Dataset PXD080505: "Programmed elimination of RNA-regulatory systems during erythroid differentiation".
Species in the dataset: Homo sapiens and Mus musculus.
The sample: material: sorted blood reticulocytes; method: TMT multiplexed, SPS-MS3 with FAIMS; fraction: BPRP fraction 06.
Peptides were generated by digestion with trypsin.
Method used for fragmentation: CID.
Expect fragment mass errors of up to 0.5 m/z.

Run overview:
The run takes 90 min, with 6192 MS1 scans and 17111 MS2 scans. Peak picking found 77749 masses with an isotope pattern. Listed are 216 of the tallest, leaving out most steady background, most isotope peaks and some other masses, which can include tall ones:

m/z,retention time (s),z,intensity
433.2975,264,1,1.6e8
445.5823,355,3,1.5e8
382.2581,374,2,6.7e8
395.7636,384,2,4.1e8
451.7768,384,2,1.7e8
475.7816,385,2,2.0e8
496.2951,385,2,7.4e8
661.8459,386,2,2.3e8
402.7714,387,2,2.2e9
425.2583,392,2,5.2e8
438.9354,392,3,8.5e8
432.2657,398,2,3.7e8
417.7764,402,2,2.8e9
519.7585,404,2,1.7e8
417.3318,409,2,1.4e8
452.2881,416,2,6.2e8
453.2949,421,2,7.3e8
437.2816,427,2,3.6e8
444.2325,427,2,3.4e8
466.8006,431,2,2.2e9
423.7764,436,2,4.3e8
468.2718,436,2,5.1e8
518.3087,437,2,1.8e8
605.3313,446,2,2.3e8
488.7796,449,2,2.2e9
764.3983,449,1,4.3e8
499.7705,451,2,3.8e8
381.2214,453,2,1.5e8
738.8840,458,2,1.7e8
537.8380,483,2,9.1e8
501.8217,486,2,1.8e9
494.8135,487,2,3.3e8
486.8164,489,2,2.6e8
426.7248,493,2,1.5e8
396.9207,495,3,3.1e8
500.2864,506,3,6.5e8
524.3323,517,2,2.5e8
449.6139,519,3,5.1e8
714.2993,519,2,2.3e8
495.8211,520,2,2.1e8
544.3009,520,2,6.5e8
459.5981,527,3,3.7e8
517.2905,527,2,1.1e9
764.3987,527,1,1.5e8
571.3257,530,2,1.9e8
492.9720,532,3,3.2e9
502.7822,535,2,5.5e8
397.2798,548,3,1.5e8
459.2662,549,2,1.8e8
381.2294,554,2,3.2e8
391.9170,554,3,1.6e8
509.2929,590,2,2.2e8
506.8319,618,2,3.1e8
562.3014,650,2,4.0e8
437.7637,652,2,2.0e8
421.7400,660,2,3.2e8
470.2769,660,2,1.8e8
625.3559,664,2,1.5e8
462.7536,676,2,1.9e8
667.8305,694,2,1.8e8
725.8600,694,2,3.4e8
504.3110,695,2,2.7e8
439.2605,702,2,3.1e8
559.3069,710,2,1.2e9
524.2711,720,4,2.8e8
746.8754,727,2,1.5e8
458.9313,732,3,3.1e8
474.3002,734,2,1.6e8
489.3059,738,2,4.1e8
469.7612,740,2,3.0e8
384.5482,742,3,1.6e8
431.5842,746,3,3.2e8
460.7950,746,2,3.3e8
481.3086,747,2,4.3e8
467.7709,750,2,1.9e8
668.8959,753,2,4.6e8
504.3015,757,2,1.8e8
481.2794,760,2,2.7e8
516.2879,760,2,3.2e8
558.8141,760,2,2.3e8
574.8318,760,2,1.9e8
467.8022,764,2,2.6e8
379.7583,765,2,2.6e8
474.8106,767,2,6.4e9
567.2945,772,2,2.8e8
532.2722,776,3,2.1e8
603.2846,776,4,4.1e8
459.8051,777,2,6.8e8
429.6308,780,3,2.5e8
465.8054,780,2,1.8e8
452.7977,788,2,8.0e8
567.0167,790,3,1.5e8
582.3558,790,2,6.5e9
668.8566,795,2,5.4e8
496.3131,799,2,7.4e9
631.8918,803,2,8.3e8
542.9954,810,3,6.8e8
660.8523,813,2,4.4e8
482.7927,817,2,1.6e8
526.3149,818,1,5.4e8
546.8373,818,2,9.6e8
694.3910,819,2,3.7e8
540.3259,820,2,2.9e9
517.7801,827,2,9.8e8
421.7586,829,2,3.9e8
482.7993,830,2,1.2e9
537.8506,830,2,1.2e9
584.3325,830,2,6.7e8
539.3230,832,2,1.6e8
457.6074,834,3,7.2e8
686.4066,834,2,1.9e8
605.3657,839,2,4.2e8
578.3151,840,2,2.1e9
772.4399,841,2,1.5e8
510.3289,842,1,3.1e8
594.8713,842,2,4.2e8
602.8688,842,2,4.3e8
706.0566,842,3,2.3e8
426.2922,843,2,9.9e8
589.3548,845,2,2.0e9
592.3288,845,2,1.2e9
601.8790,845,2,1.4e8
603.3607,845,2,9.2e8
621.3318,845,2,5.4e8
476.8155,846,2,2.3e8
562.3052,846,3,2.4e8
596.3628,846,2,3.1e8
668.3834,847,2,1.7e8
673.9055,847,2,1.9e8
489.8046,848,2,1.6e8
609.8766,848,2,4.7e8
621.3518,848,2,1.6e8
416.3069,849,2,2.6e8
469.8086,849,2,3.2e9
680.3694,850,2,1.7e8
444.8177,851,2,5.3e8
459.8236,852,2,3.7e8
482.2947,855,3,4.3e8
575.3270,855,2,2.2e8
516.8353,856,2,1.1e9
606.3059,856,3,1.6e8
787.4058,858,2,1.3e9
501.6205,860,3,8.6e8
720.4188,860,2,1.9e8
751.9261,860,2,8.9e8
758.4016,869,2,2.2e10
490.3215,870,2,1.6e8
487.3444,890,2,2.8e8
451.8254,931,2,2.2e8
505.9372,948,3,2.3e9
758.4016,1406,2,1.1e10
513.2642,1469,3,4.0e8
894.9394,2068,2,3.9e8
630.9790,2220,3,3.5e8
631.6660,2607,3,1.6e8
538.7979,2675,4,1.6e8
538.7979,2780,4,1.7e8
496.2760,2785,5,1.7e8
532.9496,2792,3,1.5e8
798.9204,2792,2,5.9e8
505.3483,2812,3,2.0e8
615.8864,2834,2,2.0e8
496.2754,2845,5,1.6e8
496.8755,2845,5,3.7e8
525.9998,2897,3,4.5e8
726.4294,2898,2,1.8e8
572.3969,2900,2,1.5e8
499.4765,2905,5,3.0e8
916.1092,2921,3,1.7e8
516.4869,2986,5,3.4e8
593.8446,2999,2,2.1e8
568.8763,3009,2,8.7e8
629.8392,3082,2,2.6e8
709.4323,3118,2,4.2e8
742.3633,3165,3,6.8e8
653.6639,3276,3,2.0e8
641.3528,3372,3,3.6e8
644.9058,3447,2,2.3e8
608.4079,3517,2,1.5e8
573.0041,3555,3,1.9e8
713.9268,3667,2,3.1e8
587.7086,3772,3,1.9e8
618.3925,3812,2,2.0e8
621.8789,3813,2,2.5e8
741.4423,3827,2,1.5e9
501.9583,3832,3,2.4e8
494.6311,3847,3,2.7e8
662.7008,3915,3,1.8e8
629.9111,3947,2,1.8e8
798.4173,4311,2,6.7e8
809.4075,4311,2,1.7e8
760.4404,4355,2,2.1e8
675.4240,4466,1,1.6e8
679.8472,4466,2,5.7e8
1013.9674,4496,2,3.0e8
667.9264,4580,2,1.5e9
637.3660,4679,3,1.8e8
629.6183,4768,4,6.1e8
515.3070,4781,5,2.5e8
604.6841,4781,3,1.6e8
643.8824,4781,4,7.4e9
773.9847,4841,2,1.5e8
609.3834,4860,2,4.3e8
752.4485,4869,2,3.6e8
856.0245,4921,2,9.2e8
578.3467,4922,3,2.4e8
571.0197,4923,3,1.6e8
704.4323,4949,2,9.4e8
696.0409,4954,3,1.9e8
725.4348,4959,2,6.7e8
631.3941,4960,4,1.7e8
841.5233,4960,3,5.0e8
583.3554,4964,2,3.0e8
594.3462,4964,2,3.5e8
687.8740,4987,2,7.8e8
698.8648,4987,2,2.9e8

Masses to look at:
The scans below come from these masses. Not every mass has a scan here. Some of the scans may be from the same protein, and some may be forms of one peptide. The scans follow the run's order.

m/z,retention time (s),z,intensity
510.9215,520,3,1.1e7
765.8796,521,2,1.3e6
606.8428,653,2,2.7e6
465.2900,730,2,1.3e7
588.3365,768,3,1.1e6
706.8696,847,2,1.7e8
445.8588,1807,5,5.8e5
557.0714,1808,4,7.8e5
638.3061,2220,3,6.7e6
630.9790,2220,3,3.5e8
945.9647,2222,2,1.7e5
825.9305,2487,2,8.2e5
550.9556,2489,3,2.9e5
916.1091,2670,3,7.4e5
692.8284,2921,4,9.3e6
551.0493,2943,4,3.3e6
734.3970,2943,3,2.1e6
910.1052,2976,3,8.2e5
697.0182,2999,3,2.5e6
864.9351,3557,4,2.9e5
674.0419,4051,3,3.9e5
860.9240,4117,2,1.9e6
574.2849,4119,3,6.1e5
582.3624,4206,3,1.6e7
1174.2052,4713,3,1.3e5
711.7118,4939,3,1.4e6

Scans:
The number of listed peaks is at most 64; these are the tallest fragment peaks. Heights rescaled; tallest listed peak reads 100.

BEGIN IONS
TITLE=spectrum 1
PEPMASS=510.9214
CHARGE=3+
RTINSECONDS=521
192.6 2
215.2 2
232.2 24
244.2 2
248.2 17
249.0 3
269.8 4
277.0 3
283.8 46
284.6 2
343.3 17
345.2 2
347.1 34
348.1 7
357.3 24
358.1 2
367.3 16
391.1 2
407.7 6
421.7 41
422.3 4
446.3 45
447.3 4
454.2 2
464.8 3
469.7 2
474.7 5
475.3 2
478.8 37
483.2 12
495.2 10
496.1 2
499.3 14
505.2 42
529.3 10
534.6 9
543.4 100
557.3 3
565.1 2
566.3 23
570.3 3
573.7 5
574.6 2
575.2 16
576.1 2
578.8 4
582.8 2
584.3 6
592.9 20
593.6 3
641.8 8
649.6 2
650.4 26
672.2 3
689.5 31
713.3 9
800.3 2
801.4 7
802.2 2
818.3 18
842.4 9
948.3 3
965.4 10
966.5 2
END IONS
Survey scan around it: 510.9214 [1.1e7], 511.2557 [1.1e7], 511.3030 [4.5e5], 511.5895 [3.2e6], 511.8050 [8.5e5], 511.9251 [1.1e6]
Leading candidate: (+229.16)-HQAFENEVN(+0.98)GR
Certainty: 99%
Source protein: Spectrin alpha chain, erythrocytic 1 (Spta1, P08032)
Ions assigned: 232.2 [y2], 347.1 [y3], 446.3 [y4], 575.2 [y5], 689.5 [y6], 345.2 [y6²⁺], 818.3 [y7], 965.4 [y8], 483.2 [y8²⁺], 367.3 [b1], 495.2 [b2], 248.2 [b2²⁺], 566.3 [b3], 283.8 [b3²⁺], 713.3 [b4], 357.3 [b4²⁺], 842.4 [b5], 421.7 [b5²⁺], 478.8 [b6²⁺], 543.4 [b7²⁺], 592.9 [b8²⁺], 650.4 [b9²⁺], 557.3 [y5-H2O], 672.2 [y6-NH3], 800.3 [y7-H2O], 573.7 [y10-H2O²⁺], 469.7 [b6-H2O²⁺], 505.2 [parent-H2O³⁺], 447.3 [y4 13C], 496.1 [b2 13C], 576.1 [y5 13C], 966.5 [y8 13C]

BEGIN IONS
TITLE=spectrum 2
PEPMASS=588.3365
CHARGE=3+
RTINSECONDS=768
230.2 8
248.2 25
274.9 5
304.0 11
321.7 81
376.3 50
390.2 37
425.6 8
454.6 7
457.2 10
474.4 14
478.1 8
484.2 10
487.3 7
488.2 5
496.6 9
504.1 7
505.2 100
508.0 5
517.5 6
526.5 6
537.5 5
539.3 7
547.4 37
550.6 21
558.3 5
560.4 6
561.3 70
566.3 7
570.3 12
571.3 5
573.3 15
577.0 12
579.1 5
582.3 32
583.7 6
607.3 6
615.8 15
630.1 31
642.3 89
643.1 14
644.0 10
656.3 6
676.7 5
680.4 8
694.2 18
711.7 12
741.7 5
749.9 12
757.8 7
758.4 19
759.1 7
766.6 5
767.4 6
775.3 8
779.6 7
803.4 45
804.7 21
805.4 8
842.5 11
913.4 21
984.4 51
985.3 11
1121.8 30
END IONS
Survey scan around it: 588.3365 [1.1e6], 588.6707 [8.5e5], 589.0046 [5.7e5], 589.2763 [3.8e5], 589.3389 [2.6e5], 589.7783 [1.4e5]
Leading candidate: (+229.16)-NVQSLAAAHHEK(+229.16)
Certainty: 99%
Source protein: Spectrin alpha chain, erythrocytic 1 (Spta1, P08032)
Ions assigned: 376.3 [y1], 505.2 [y2], 642.3 [y3], 321.7 [y3²⁺], 390.2 [y4²⁺], 425.6 [y5²⁺], 496.6 [y7²⁺], 842.5 [b6], 913.4 [b7], 457.2 [b7²⁺], 984.4 [b8], 561.3 [b9²⁺], 630.1 [b10²⁺], 694.2 [b11²⁺], 487.3 [y2-H2O], 484.2 [b8-H2O²⁺ or b8-NH3²⁺], 582.3 [parent-H2O³⁺], 643.1 [y3 13C], 985.3 [b8 13C]

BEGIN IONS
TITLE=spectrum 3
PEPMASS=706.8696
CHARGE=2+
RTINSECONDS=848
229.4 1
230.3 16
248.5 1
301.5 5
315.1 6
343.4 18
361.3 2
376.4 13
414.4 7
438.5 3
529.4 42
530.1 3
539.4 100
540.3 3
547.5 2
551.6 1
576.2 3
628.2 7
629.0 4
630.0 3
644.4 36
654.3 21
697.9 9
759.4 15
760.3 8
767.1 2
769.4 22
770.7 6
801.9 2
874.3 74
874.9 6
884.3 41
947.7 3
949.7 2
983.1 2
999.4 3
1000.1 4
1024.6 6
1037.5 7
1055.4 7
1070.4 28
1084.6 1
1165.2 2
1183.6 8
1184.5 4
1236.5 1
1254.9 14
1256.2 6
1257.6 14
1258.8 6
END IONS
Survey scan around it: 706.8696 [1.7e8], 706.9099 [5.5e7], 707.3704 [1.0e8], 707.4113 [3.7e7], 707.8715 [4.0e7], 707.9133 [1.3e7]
Leading candidate: (+229.16)-LADDDDYK(+229.16)
Certainty: 99%
Source protein: Spectrin alpha chain, erythrocytic 1 (Spta1, P08032)
Ions assigned: 376.4 [y1], 539.4 [y2], 654.3 [y3], 769.4 [y4], 884.3 [y5], 999.4 [y6], 1070.4 [y7], 343.4 [b1], 414.4 [b2], 529.4 [b3], 644.4 [b4], 759.4 [b5], 874.3 [b6], 1037.5 [b7], 315.1 [a1], 697.9 [parent-H2O²⁺], 540.3 [y2 13C], 760.3 [b5 13C]

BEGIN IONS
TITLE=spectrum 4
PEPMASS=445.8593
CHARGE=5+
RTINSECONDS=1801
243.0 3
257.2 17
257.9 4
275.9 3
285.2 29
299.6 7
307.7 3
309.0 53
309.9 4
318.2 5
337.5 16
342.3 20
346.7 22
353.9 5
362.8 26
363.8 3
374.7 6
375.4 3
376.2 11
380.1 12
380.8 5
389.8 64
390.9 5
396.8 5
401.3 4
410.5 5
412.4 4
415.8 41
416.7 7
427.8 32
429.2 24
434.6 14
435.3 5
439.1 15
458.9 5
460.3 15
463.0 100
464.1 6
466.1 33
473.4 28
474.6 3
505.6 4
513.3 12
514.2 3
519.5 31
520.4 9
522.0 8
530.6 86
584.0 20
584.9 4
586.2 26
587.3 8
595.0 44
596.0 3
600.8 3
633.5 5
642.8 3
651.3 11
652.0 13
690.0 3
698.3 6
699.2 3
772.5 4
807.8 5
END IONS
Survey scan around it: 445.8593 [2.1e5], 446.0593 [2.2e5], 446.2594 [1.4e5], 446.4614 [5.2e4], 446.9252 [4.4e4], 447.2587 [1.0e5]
Leading candidate: (+229.16)-K(+229.16)HEALENDFAVHK(+229.16)
Certainty: 99%
Source protein: Spectrin alpha chain, erythrocytic 1 (Spta1, P08032)
Ions assigned: 376.2 [y1], 513.3 [y2], 257.2 [y2²⁺], 342.3 [y4²⁺], 415.8 [y5²⁺], 473.4 [y6²⁺], 530.6 [y7²⁺], 595.0 [y8²⁺], 651.3 [y9²⁺], 434.6 [y9³⁺], 362.8 [b2²⁺], 463.0 [b4²⁺], 519.5 [b5²⁺], 584.0 [b6²⁺], 389.8 [b6³⁺], 466.1 [b8³⁺], 427.8 [b7³⁺ or b3²⁺], 514.2 [y2 13C]

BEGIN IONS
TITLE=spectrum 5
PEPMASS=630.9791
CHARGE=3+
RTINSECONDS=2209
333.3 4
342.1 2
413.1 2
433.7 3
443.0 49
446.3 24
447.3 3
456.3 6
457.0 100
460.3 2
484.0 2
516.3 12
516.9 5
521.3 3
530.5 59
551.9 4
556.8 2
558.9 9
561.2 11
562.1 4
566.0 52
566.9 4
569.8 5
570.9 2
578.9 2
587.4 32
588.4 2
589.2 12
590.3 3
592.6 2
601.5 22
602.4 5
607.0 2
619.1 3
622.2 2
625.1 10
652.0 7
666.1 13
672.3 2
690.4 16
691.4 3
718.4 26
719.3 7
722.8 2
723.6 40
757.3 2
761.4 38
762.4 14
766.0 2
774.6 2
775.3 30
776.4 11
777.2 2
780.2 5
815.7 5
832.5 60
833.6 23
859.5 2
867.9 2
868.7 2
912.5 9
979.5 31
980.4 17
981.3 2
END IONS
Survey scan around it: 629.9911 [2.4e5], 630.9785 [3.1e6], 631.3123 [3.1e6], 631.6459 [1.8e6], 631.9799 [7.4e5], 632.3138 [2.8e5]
Leading candidate: (+229.16)-MVEEGHFAAEDIASR
Certainty: 99%
Source protein: Spectrin alpha chain, erythrocytic 1 (Spta1, P08032)
Ions assigned: 446.3 [y4], 690.4 [y6], 761.4 [y7], 832.5 [y8], 979.5 [y9], 558.9 [y10²⁺], 587.4 [y11²⁺], 652.0 [y12²⁺], 460.3 [b2], 589.2 [b3], 718.4 [b4], 775.3 [b5], 912.5 [b6], 457.0 [b6²⁺], 530.5 [b7²⁺], 566.0 [b8²⁺], 601.5 [b9²⁺], 666.1 [b10²⁺], 723.6 [b11²⁺], 672.3 [y6-H2O], 521.3 [b7-H2O²⁺], 561.2 [y5 or a3], 625.1 [parent-H2O³⁺], 447.3 [y4 13C], 590.3 [b3 13C], 691.4 [y6 13C], 719.3 [b4 13C], 762.4 [y7 13C], 776.4 [b5 13C], 833.6 [y8 13C], 980.4 [y9 13C]

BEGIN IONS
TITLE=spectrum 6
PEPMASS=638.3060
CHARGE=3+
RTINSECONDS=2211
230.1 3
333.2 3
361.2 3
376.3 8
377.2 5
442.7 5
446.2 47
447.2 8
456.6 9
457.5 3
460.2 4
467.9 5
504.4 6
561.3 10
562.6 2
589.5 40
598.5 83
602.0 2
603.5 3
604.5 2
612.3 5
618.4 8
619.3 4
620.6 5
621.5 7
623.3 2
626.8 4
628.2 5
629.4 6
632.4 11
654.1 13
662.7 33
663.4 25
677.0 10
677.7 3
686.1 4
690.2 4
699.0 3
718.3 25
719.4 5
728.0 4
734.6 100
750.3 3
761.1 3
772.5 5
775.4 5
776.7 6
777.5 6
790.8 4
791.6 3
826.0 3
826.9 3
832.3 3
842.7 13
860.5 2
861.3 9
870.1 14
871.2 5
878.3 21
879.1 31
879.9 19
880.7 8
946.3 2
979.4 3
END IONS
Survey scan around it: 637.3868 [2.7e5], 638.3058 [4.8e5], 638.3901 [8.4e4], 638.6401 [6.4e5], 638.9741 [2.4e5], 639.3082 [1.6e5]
Leading candidate: no reliable match

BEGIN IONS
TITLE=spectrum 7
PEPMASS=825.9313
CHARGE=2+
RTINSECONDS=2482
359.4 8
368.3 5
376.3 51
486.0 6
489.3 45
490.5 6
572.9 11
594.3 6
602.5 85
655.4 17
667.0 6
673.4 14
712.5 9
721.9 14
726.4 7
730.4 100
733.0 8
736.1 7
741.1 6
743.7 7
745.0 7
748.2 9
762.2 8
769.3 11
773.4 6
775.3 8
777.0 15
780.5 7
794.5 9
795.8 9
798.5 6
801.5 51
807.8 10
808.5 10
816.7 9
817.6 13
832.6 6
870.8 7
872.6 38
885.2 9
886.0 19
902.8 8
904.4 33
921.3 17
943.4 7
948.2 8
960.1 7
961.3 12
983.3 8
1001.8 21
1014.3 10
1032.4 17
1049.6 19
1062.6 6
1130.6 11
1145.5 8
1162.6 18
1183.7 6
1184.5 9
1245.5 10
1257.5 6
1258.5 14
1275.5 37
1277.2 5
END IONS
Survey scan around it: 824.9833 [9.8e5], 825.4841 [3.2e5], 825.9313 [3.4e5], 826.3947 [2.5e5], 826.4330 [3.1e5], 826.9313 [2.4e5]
Leading candidate: NYGADEEAAGALLK(+229.16)
Certainty: 99%
Source protein: Spectrin alpha chain, erythrocytic 1 (Spta1, P08032)
Ions assigned: 376.3 [y1], 489.3 [y2], 602.5 [y3], 673.4 [y4], 730.4 [y5], 801.5 [y6], 872.6 [y7], 1130.6 [y9], 1245.5 [y10], 769.3 [y13²⁺], 921.3 [b9], 1162.6 [b12], 1275.5 [b13], 655.4 [y4-H2O], 712.5 [y5-H2O], 762.2 [b7-NH3], 961.3 [b10-NH3], 1032.4 [b11-NH3], 1145.5 [b12-NH3], 1257.5 [b13-H2O], 1258.5 [b13-NH3], 816.7 [parent-H2O²⁺], 490.5 [y2 13C]

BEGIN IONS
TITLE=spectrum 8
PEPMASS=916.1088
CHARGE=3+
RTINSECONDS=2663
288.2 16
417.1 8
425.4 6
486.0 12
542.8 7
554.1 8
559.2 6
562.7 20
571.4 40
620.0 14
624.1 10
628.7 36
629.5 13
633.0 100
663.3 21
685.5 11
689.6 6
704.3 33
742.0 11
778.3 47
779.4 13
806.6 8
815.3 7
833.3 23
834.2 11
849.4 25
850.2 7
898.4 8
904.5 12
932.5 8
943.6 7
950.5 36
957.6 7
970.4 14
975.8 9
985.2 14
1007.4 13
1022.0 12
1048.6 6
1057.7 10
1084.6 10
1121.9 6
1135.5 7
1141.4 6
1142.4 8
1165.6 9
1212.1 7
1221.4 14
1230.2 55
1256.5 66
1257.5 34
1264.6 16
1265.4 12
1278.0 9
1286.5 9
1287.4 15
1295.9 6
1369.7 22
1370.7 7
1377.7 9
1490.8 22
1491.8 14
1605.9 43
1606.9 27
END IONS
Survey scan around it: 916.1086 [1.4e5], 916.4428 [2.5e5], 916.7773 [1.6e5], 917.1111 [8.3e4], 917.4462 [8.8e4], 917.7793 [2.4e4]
Leading candidate: (+229.16)-FQSADATGQELLDGNHEASEEIR
Certainty: 99%
Source protein: Spectrin alpha chain, erythrocytic 1 (Spta1, P08032)
Ions assigned: 288.2 [y2], 704.3 [y6], 833.3 [y7], 970.4 [y8], 486.0 [y8²⁺], 1084.6 [y9], 542.8 [y9²⁺], 1141.4 [y10], 571.4 [y10²⁺], 1256.5 [y11], 628.7 [y11²⁺], 1369.7 [y12], 685.5 [y12²⁺], 742.0 [y13²⁺], 806.6 [y14²⁺], 985.2 [y18²⁺], 1121.9 [y21²⁺], 663.3 [b4], 778.3 [b5], 849.4 [b6], 425.4 [b6²⁺], 950.5 [b7], 1007.4 [b8], 1135.5 [b9], 1264.6 [b10], 1377.7 [b11], 1490.8 [b12], 1605.9 [b13], 957.6 [b16²⁺], 1022.0 [b17²⁺], 1057.7 [b18²⁺], 1165.6 [b20²⁺], 1230.2 [b21²⁺], 1286.5 [b22²⁺], 815.3 [y7-H2O], 620.0 [y11-H2O²⁺], 932.5 [b7-H2O], 1048.6 [b18-H2O²⁺], 633.0 [b10²⁺ or y17³⁺], 779.4 [b5 13C], 834.2 [y7 13C], 850.2 [b6 13C], 1257.5 [y11 13C], 1265.4 [b10 13C], 1370.7 [y12 13C], 1491.8 [b12 13C], 1606.9 [b13 13C]

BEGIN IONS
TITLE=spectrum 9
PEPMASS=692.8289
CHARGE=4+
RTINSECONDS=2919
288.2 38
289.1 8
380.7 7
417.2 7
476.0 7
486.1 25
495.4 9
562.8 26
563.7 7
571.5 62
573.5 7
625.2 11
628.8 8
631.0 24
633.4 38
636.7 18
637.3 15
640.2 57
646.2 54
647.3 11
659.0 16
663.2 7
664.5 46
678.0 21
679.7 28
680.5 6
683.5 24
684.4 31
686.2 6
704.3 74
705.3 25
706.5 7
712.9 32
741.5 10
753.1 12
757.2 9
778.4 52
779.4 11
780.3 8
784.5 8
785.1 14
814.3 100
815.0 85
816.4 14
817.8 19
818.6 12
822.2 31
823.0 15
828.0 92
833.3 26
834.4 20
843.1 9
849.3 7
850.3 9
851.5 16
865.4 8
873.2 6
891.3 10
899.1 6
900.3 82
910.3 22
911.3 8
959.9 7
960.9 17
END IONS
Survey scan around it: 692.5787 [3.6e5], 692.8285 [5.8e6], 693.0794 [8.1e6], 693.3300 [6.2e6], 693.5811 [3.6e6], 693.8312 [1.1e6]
Leading candidate: none found

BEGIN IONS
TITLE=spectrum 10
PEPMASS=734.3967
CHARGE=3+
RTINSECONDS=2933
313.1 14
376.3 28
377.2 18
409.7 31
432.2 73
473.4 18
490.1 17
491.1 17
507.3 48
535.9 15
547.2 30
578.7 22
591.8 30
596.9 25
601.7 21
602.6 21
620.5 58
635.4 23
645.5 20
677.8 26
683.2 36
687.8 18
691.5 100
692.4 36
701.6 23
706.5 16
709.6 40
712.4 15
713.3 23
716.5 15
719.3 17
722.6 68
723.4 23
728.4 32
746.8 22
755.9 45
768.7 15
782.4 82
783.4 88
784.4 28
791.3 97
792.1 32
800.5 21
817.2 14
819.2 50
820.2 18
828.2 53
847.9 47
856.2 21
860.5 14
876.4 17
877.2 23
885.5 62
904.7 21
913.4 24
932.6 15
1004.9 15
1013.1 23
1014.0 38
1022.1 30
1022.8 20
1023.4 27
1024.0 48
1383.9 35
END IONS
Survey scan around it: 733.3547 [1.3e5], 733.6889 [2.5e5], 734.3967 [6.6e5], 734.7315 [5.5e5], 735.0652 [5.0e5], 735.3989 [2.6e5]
Leading candidate: (+229.16)-SDDRDHLNSLQALMK(+229.16)
Certainty: 99%
Source protein: Spectrin alpha chain, erythrocytic 1 (Spta1, P08032)
Ions assigned: 376.3 [y1], 507.3 [y2], 620.5 [y3], 691.5 [y4], 932.6 [y6], 1383.9 [y10], 828.2 [y12²⁺], 885.5 [y13²⁺], 432.2 [b2], 547.2 [b3], 409.7 [b5²⁺], 591.8 [b8²⁺], 635.4 [b9²⁺], 755.9 [b11²⁺], 791.3 [b12²⁺], 847.9 [b13²⁺], 913.4 [b14²⁺], 876.4 [y13-H2O²⁺], 746.8 [b11-H2O²⁺], 782.4 [b12-H2O²⁺], 904.7 [b14-H2O²⁺], 728.4 [parent-H2O³⁺]

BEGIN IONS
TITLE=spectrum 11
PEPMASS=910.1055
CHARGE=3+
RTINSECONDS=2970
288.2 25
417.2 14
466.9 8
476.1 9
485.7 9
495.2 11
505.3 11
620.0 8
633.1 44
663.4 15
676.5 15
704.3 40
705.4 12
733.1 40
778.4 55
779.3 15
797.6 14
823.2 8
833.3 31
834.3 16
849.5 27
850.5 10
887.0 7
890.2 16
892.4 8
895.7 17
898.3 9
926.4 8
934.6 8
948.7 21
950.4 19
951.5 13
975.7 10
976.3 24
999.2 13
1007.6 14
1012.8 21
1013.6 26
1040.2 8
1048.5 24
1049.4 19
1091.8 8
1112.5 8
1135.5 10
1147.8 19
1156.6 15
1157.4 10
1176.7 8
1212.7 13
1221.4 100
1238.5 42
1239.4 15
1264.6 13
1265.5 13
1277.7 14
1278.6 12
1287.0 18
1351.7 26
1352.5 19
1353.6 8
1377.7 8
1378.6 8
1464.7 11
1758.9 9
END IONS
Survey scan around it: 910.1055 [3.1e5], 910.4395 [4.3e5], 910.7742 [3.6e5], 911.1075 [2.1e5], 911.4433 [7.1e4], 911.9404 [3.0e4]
Compared with scan 8, the neutral mass is about 18.01 Da lighter. The peaks in common include that scan's b8, b9, b10, b11, y2, y6, y7 and y8²⁺. Shifted by that mass, divided by the ion's charge: scan 8's b16²⁺ to 948.7, b17²⁺ to 1012.8, b18²⁺ to 1048.5, b20²⁺ to 1156.6, b22²⁺ to 1277.7.
Leading candidate: (+229.16)-FQSADATGQELLD(-18.01)GNHEASEEIR
Certainty: 85%
Close rivals: anything else (15%)
Source protein: Spectrin alpha chain, erythrocytic 1 (Spta1, P08032)
Ions assigned: 288.2 [y2], 417.2 [y3], 633.1 [y5], 704.3 [y6], 833.3 [y7], 485.7 [y8²⁺], 1238.5 [y11], 620.0 [y11²⁺], 1351.7 [y12], 676.5 [y12²⁺], 1464.7 [y13], 733.1 [y13²⁺], 797.6 [y14²⁺], 890.2 [y16²⁺], 976.3 [y18²⁺], 1112.5 [y21²⁺], 1176.7 [y22²⁺], 505.3 [b2], 663.4 [b4], 778.4 [b5], 849.5 [b6], 950.4 [b7], 1007.6 [b8], 1135.5 [b9], 1264.6 [b10], 1377.7 [b11], 823.2 [b14²⁺], 1758.9 [b15], 948.7 [b16²⁺], 1012.8 [b17²⁺], 1048.5 [b18²⁺], 1091.8 [b19²⁺], 1156.6 [b20²⁺], 1277.7 [b22²⁺], 1221.4 [b21²⁺ or y11-NH3], 705.4 [y6 13C], 779.3 [b5 13C], 834.3 [y7 13C], 850.5 [b6 13C], 951.5 [b7 13C], 1239.4 [y11 13C], 1265.5 [b10 13C], 1352.5 [y12 13C], 1378.6 [b11 13C]

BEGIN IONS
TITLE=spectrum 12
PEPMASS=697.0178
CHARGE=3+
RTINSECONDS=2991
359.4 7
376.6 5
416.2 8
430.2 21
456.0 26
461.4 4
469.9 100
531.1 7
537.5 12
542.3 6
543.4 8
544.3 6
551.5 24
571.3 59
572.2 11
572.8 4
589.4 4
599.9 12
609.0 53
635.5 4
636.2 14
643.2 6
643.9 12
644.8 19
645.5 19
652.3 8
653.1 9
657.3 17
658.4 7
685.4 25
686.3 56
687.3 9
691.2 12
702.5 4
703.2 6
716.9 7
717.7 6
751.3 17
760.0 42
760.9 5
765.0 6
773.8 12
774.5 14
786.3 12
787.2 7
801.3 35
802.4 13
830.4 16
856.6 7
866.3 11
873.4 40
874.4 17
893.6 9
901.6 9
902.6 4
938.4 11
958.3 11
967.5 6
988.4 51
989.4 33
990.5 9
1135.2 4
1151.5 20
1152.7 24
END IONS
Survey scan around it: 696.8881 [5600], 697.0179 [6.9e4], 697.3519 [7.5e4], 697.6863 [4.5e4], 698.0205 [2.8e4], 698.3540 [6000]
Leading candidate: (+229.16)-LIDN(+0.98)DHYDSENIAAIR
Certainty: 98%
Source protein: Spectrin alpha chain, erythrocytic 1 (Spta1, P08032)
Ions assigned: 430.2 [y4], 657.3 [y6], 786.3 [y7], 873.4 [y8], 988.4 [y9], 1151.5 [y10], 644.8 [y11²⁺], 702.5 [y12²⁺], 760.0 [y13²⁺], 571.3 [b3], 686.3 [b4], 801.3 [b5], 938.4 [b6], 469.9 [b6²⁺], 609.0 [b8²⁺], 652.3 [b9²⁺], 716.9 [b10²⁺], 773.8 [b11²⁺], 830.4 [b12²⁺], 866.3 [b13²⁺], 901.6 [b14²⁺], 958.3 [b15²⁺], 599.9 [b8-H2O²⁺], 643.2 [b9-H2O²⁺], 691.2 [parent-H2O³⁺], 572.2 [b3 13C], 687.3 [b4 13C], 787.2 [y7 13C], 802.4 [b5 13C], 874.4 [y8 13C], 989.4 [y9 13C]

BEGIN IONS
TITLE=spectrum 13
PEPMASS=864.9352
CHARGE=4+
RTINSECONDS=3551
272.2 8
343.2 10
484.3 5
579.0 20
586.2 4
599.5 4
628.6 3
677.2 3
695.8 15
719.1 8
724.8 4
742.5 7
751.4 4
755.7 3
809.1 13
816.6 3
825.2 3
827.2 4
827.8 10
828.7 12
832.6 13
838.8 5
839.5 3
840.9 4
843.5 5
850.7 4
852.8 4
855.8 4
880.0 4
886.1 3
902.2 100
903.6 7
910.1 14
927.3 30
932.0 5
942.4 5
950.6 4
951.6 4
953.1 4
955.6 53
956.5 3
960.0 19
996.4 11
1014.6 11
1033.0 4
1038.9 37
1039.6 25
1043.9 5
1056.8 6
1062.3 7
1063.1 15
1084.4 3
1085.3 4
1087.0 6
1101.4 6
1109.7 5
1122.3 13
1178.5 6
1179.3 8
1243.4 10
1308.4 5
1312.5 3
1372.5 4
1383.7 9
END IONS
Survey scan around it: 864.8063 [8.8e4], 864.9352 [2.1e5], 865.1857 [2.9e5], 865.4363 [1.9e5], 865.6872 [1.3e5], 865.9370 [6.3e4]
Leading candidate: (+229.16)-K(+229.16)EEVLVTEDDWPQGSALEEEQNEAPR
Certainty: 99%
Source protein: Spermatogenesis associated 13 (Spata13, E9Q3I3)
Ions assigned: 272.2 [y2], 343.2 [y3], 586.2 [y5], 843.5 [y7], 1101.4 [y9], 827.8 [y15²⁺], 579.0 [b6²⁺], 751.4 [b9²⁺], 809.1 [b10²⁺], 902.2 [b11²⁺], 950.6 [b12²⁺], 1014.6 [b13²⁺], 1122.3 [b16²⁺], 1243.4 [b18²⁺], 1084.4 [y9-NH3], 1039.6 [b5-H2O]

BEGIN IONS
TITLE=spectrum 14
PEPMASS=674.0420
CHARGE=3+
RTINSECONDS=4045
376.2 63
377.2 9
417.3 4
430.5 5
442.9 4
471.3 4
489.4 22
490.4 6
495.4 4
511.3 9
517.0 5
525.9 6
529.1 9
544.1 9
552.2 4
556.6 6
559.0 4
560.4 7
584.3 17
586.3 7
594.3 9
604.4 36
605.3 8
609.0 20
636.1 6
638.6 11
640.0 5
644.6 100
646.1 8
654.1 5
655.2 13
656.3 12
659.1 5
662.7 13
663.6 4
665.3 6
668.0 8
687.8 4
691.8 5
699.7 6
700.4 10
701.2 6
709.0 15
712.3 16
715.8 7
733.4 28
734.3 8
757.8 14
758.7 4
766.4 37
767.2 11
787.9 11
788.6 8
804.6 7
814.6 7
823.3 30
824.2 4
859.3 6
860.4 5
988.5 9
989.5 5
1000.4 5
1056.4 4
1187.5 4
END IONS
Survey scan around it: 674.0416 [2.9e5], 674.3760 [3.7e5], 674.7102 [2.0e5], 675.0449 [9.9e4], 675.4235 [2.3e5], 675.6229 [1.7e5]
Leading candidate: (+229.16)-QLLQFENNAEDLK(+229.16)
Certainty: 99%
Source protein: Spectrin alpha chain, erythrocytic 1 (Spta1, P08032)
Ions assigned: 376.2 [y1], 489.4 [y2], 604.4 [y3], 733.4 [y4], 804.6 [y5], 517.0 [y7²⁺], 655.2 [y9²⁺], 584.3 [b3], 712.3 [b4], 988.5 [b6], 609.0 [b8²⁺], 644.6 [b9²⁺], 709.0 [b10²⁺], 766.4 [b11²⁺], 823.3 [b12²⁺], 586.3 [y3-H2O], 757.8 [b11-H2O²⁺ or b11-NH3²⁺], 668.0 [parent-H2O³⁺], 377.2 [y1 13C], 490.4 [y2 13C], 605.3 [y3 13C], 734.3 [y4 13C], 989.5 [b6 13C]

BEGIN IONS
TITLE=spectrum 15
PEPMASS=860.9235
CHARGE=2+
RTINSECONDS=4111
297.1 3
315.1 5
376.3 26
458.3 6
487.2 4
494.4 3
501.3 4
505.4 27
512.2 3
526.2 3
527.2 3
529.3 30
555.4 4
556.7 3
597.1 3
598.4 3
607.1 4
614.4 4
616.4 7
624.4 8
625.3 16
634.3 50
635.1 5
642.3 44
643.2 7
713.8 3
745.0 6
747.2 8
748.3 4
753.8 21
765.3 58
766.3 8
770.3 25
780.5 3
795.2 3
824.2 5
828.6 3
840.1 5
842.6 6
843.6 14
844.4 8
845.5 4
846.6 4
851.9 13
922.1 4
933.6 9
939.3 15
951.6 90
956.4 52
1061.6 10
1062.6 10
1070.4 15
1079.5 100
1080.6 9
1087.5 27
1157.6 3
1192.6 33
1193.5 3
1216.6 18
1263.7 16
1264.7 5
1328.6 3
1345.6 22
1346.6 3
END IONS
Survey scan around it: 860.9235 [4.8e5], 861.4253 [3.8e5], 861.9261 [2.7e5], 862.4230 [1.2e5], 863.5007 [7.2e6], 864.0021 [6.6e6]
Leading candidate: DVNEAIQWMEEK(+229.16)
Certainty: 99%
Source protein: Spectrin alpha chain, erythrocytic 1 (Spta1, P08032)
Ions assigned: 376.3 [y1], 505.4 [y2], 634.3 [y3], 765.3 [y4], 951.6 [y5], 1079.5 [y6], 1192.6 [y7], 1263.7 [y8], 753.8 [y10²⁺], 458.3 [b4], 529.3 [b5], 642.3 [b6], 770.3 [b7], 956.4 [b8], 1087.5 [b9], 1216.6 [b10], 1345.6 [b11], 616.4 [y3-H2O], 1061.6 [y6-H2O], 512.2 [b5-NH3], 625.3 [b6-NH3], 939.3 [b8-NH3], 1070.4 [b9-NH3], 1328.6 [b11-NH3], 501.3 [a5], 614.4 [a6], 851.9 [parent-H2O²⁺], 643.2 [b6 13C], 766.3 [y4 13C], 1080.6 [y6 13C], 1193.5 [y7 13C], 1264.7 [y8 13C], 1346.6 [b11 13C]

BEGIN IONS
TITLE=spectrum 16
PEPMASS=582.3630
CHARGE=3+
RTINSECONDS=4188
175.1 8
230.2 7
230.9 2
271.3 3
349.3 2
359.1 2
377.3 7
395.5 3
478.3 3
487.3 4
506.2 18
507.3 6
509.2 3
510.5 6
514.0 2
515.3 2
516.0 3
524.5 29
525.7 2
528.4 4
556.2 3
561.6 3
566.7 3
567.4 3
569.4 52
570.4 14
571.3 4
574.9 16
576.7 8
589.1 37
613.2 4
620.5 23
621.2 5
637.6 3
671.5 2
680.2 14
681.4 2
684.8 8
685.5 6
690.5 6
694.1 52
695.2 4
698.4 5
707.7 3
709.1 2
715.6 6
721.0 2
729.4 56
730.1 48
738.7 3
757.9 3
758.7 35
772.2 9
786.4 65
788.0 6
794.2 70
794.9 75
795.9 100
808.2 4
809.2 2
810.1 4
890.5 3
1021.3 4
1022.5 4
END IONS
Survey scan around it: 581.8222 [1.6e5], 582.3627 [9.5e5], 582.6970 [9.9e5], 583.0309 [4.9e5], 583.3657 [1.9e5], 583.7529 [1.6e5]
Leading candidate: (+229.16)-FEALK(+229.16)EPLAIR
Certainty: 99%
Source protein: Spectrin alpha chain, erythrocytic 1 (Spta1, P08032)
Ions assigned: 175.1 [y1], 569.4 [y5], 698.4 [y6], 528.4 [y7²⁺], 620.5 [y9²⁺], 377.3 [b1], 506.2 [b2], 690.5 [b4], 524.5 [b5²⁺], 589.1 [b6²⁺], 637.6 [b7²⁺], 694.1 [b8²⁺], 729.4 [b9²⁺], 786.4 [b10²⁺], 681.4 [y6-NH3], 349.3 [a1], 478.3 [a2], 507.3 [b2 13C], 570.4 [y5 13C]

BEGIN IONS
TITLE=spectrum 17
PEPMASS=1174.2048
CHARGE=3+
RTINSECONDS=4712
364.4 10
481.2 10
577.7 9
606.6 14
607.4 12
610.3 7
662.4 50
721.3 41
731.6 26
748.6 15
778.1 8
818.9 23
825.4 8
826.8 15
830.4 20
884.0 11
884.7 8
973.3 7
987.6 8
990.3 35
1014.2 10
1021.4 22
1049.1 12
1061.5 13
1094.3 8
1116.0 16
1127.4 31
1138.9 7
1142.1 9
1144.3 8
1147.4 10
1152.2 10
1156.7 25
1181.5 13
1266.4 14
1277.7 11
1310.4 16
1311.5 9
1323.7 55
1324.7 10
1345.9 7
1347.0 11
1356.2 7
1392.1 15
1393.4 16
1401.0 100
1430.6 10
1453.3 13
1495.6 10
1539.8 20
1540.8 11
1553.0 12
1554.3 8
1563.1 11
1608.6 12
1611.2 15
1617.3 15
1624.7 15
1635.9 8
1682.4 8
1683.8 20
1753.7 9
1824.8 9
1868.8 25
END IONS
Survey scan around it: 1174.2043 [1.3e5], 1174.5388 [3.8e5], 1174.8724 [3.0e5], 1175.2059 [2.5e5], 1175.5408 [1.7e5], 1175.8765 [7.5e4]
Leading candidate: (+229.16)-ASAFN(+0.98)NWC(+57.02)ENAEEDLSEPVHC(+57.02)VSLNEIR
Certainty: 85%
Close rivals: anything else (15%)
Source protein: Spectrin alpha chain, erythrocytic 1 (Spta1, P08032)
Ions assigned: 731.6 [y6], 830.4 [y7], 990.3 [y8], 1127.4 [y9], 1323.7 [y11], 662.4 [y11²⁺], 1539.8 [y13], 826.8 [y14²⁺], 884.7 [y15²⁺], 1049.1 [y18²⁺], 1401.0 [y23²⁺], 721.3 [b5], 1021.4 [b7], 1181.5 [b8], 1310.4 [b9], 1624.7 [b12], 1753.7 [b13], 1868.8 [b14], 1266.4 [b20²⁺], 1345.9 [b21²⁺], 1553.0 [b25²⁺], 1617.3 [b26²⁺], 1635.9 [y14-NH3], 1138.9 [b18-H2O²⁺], 1495.6 [b11 or b24²⁺], 1311.5 [b9 13C], 1324.7 [y11 13C], 1540.8 [y13 13C]

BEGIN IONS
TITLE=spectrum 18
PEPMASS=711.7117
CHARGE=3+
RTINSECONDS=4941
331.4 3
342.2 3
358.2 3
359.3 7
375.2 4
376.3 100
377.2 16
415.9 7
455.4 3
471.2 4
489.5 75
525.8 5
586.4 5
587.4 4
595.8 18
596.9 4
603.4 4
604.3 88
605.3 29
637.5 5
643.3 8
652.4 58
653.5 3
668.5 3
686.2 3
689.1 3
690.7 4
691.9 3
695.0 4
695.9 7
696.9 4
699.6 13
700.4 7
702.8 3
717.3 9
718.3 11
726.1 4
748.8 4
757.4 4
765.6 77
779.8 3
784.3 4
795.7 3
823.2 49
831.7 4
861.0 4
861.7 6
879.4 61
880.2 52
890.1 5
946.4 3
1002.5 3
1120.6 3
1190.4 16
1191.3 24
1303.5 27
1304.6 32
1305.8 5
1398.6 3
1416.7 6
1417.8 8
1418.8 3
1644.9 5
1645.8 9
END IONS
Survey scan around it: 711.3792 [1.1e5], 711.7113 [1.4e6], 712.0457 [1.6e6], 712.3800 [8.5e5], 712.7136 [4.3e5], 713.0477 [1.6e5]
Leading candidate: IEDLGDSMEEALILDIK(+229.16)
Certainty: 99%
Source protein: Spectrin alpha chain, erythrocytic 1 (Spta1, P08032)
Ions assigned: 376.3 [y1], 489.5 [y2], 604.3 [y3], 717.3 [y4], 415.9 [y5²⁺], 471.2 [b4], 1190.4 [b11], 595.8 [b11²⁺], 1303.5 [b12], 652.4 [b12²⁺], 1416.7 [b13], 765.6 [b14²⁺], 823.2 [b15²⁺], 879.4 [b16²⁺], 586.4 [y3-H2O], 1645.8 [y13-NH3], 1398.6 [b13-H2O], 377.2 [y1 13C], 605.3 [y3 13C]

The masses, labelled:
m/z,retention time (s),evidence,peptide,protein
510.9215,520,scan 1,(+229.16)-HQAFENEVN(+0.98)GR,Spta1
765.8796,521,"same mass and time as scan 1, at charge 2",(+229.16)-HQAFENEVN(+0.98)GR,Spta1
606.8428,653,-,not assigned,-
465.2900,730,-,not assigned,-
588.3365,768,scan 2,(+229.16)-NVQSLAAAHHEK(+229.16),Spta1
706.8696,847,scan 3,(+229.16)-LADDDDYK(+229.16),Spta1
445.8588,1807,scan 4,(+229.16)-K(+229.16)HEALENDFAVHK(+229.16),Spta1
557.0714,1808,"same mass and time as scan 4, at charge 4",(+229.16)-K(+229.16)HEALENDFAVHK(+229.16),Spta1
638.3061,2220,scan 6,not assigned,-
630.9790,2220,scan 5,(+229.16)-MVEEGHFAAEDIASR,Spta1
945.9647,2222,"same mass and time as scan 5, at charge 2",(+229.16)-MVEEGHFAAEDIASR,Spta1
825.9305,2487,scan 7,NYGADEEAAGALLK(+229.16),Spta1
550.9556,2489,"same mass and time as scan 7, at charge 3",NYGADEEAAGALLK(+229.16),Spta1
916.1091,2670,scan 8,(+229.16)-FQSADATGQELLDGNHEASEEIR,Spta1
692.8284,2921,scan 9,not assigned,-
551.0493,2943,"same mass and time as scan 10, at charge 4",(+229.16)-SDDRDHLNSLQALMK(+229.16),Spta1
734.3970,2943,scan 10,(+229.16)-SDDRDHLNSLQALMK(+229.16),Spta1
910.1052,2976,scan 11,(+229.16)-FQSADATGQELLD(-18.01)GNHEASEEIR,Spta1
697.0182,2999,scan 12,(+229.16)-LIDN(+0.98)DHYDSENIAAIR,Spta1
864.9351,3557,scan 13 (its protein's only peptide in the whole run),(+229.16)-K(+229.16)EEVLVTEDDWPQGSALEEEQNEAPR,Spata13 (rests on one peptide)
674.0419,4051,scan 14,(+229.16)-QLLQFENNAEDLK(+229.16),Spta1
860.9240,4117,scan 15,DVNEAIQWMEEK(+229.16),Spta1
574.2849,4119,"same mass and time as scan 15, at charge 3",DVNEAIQWMEEK(+229.16),Spta1
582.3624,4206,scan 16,(+229.16)-FEALK(+229.16)EPLAIR,Spta1
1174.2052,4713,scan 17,(+229.16)-ASAFN(+0.98)NWC(+57.02)ENAEEDLSEPVHC(+57.02)VSLNEIR,Spta1
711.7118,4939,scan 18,IEDLGDSMEEALILDIK(+229.16),Spta1

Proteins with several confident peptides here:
- Scans 1, 2, 3, 4, 5, 7, 8, 10, 11, 12, 14, 15, 16, 17 and 18: 14 peptides of Spectrin alpha chain, erythrocytic 1 (Spta1, P08032). These scans cover residues 270-281, 424-446, 540-555, 602-609, 686-698, 773-783, 857-871, 924-937, 1418-1432, 1539-1549, 1695-1706, 1858-1870, 2048-2075 and 2212-2228 of its 2415 residues.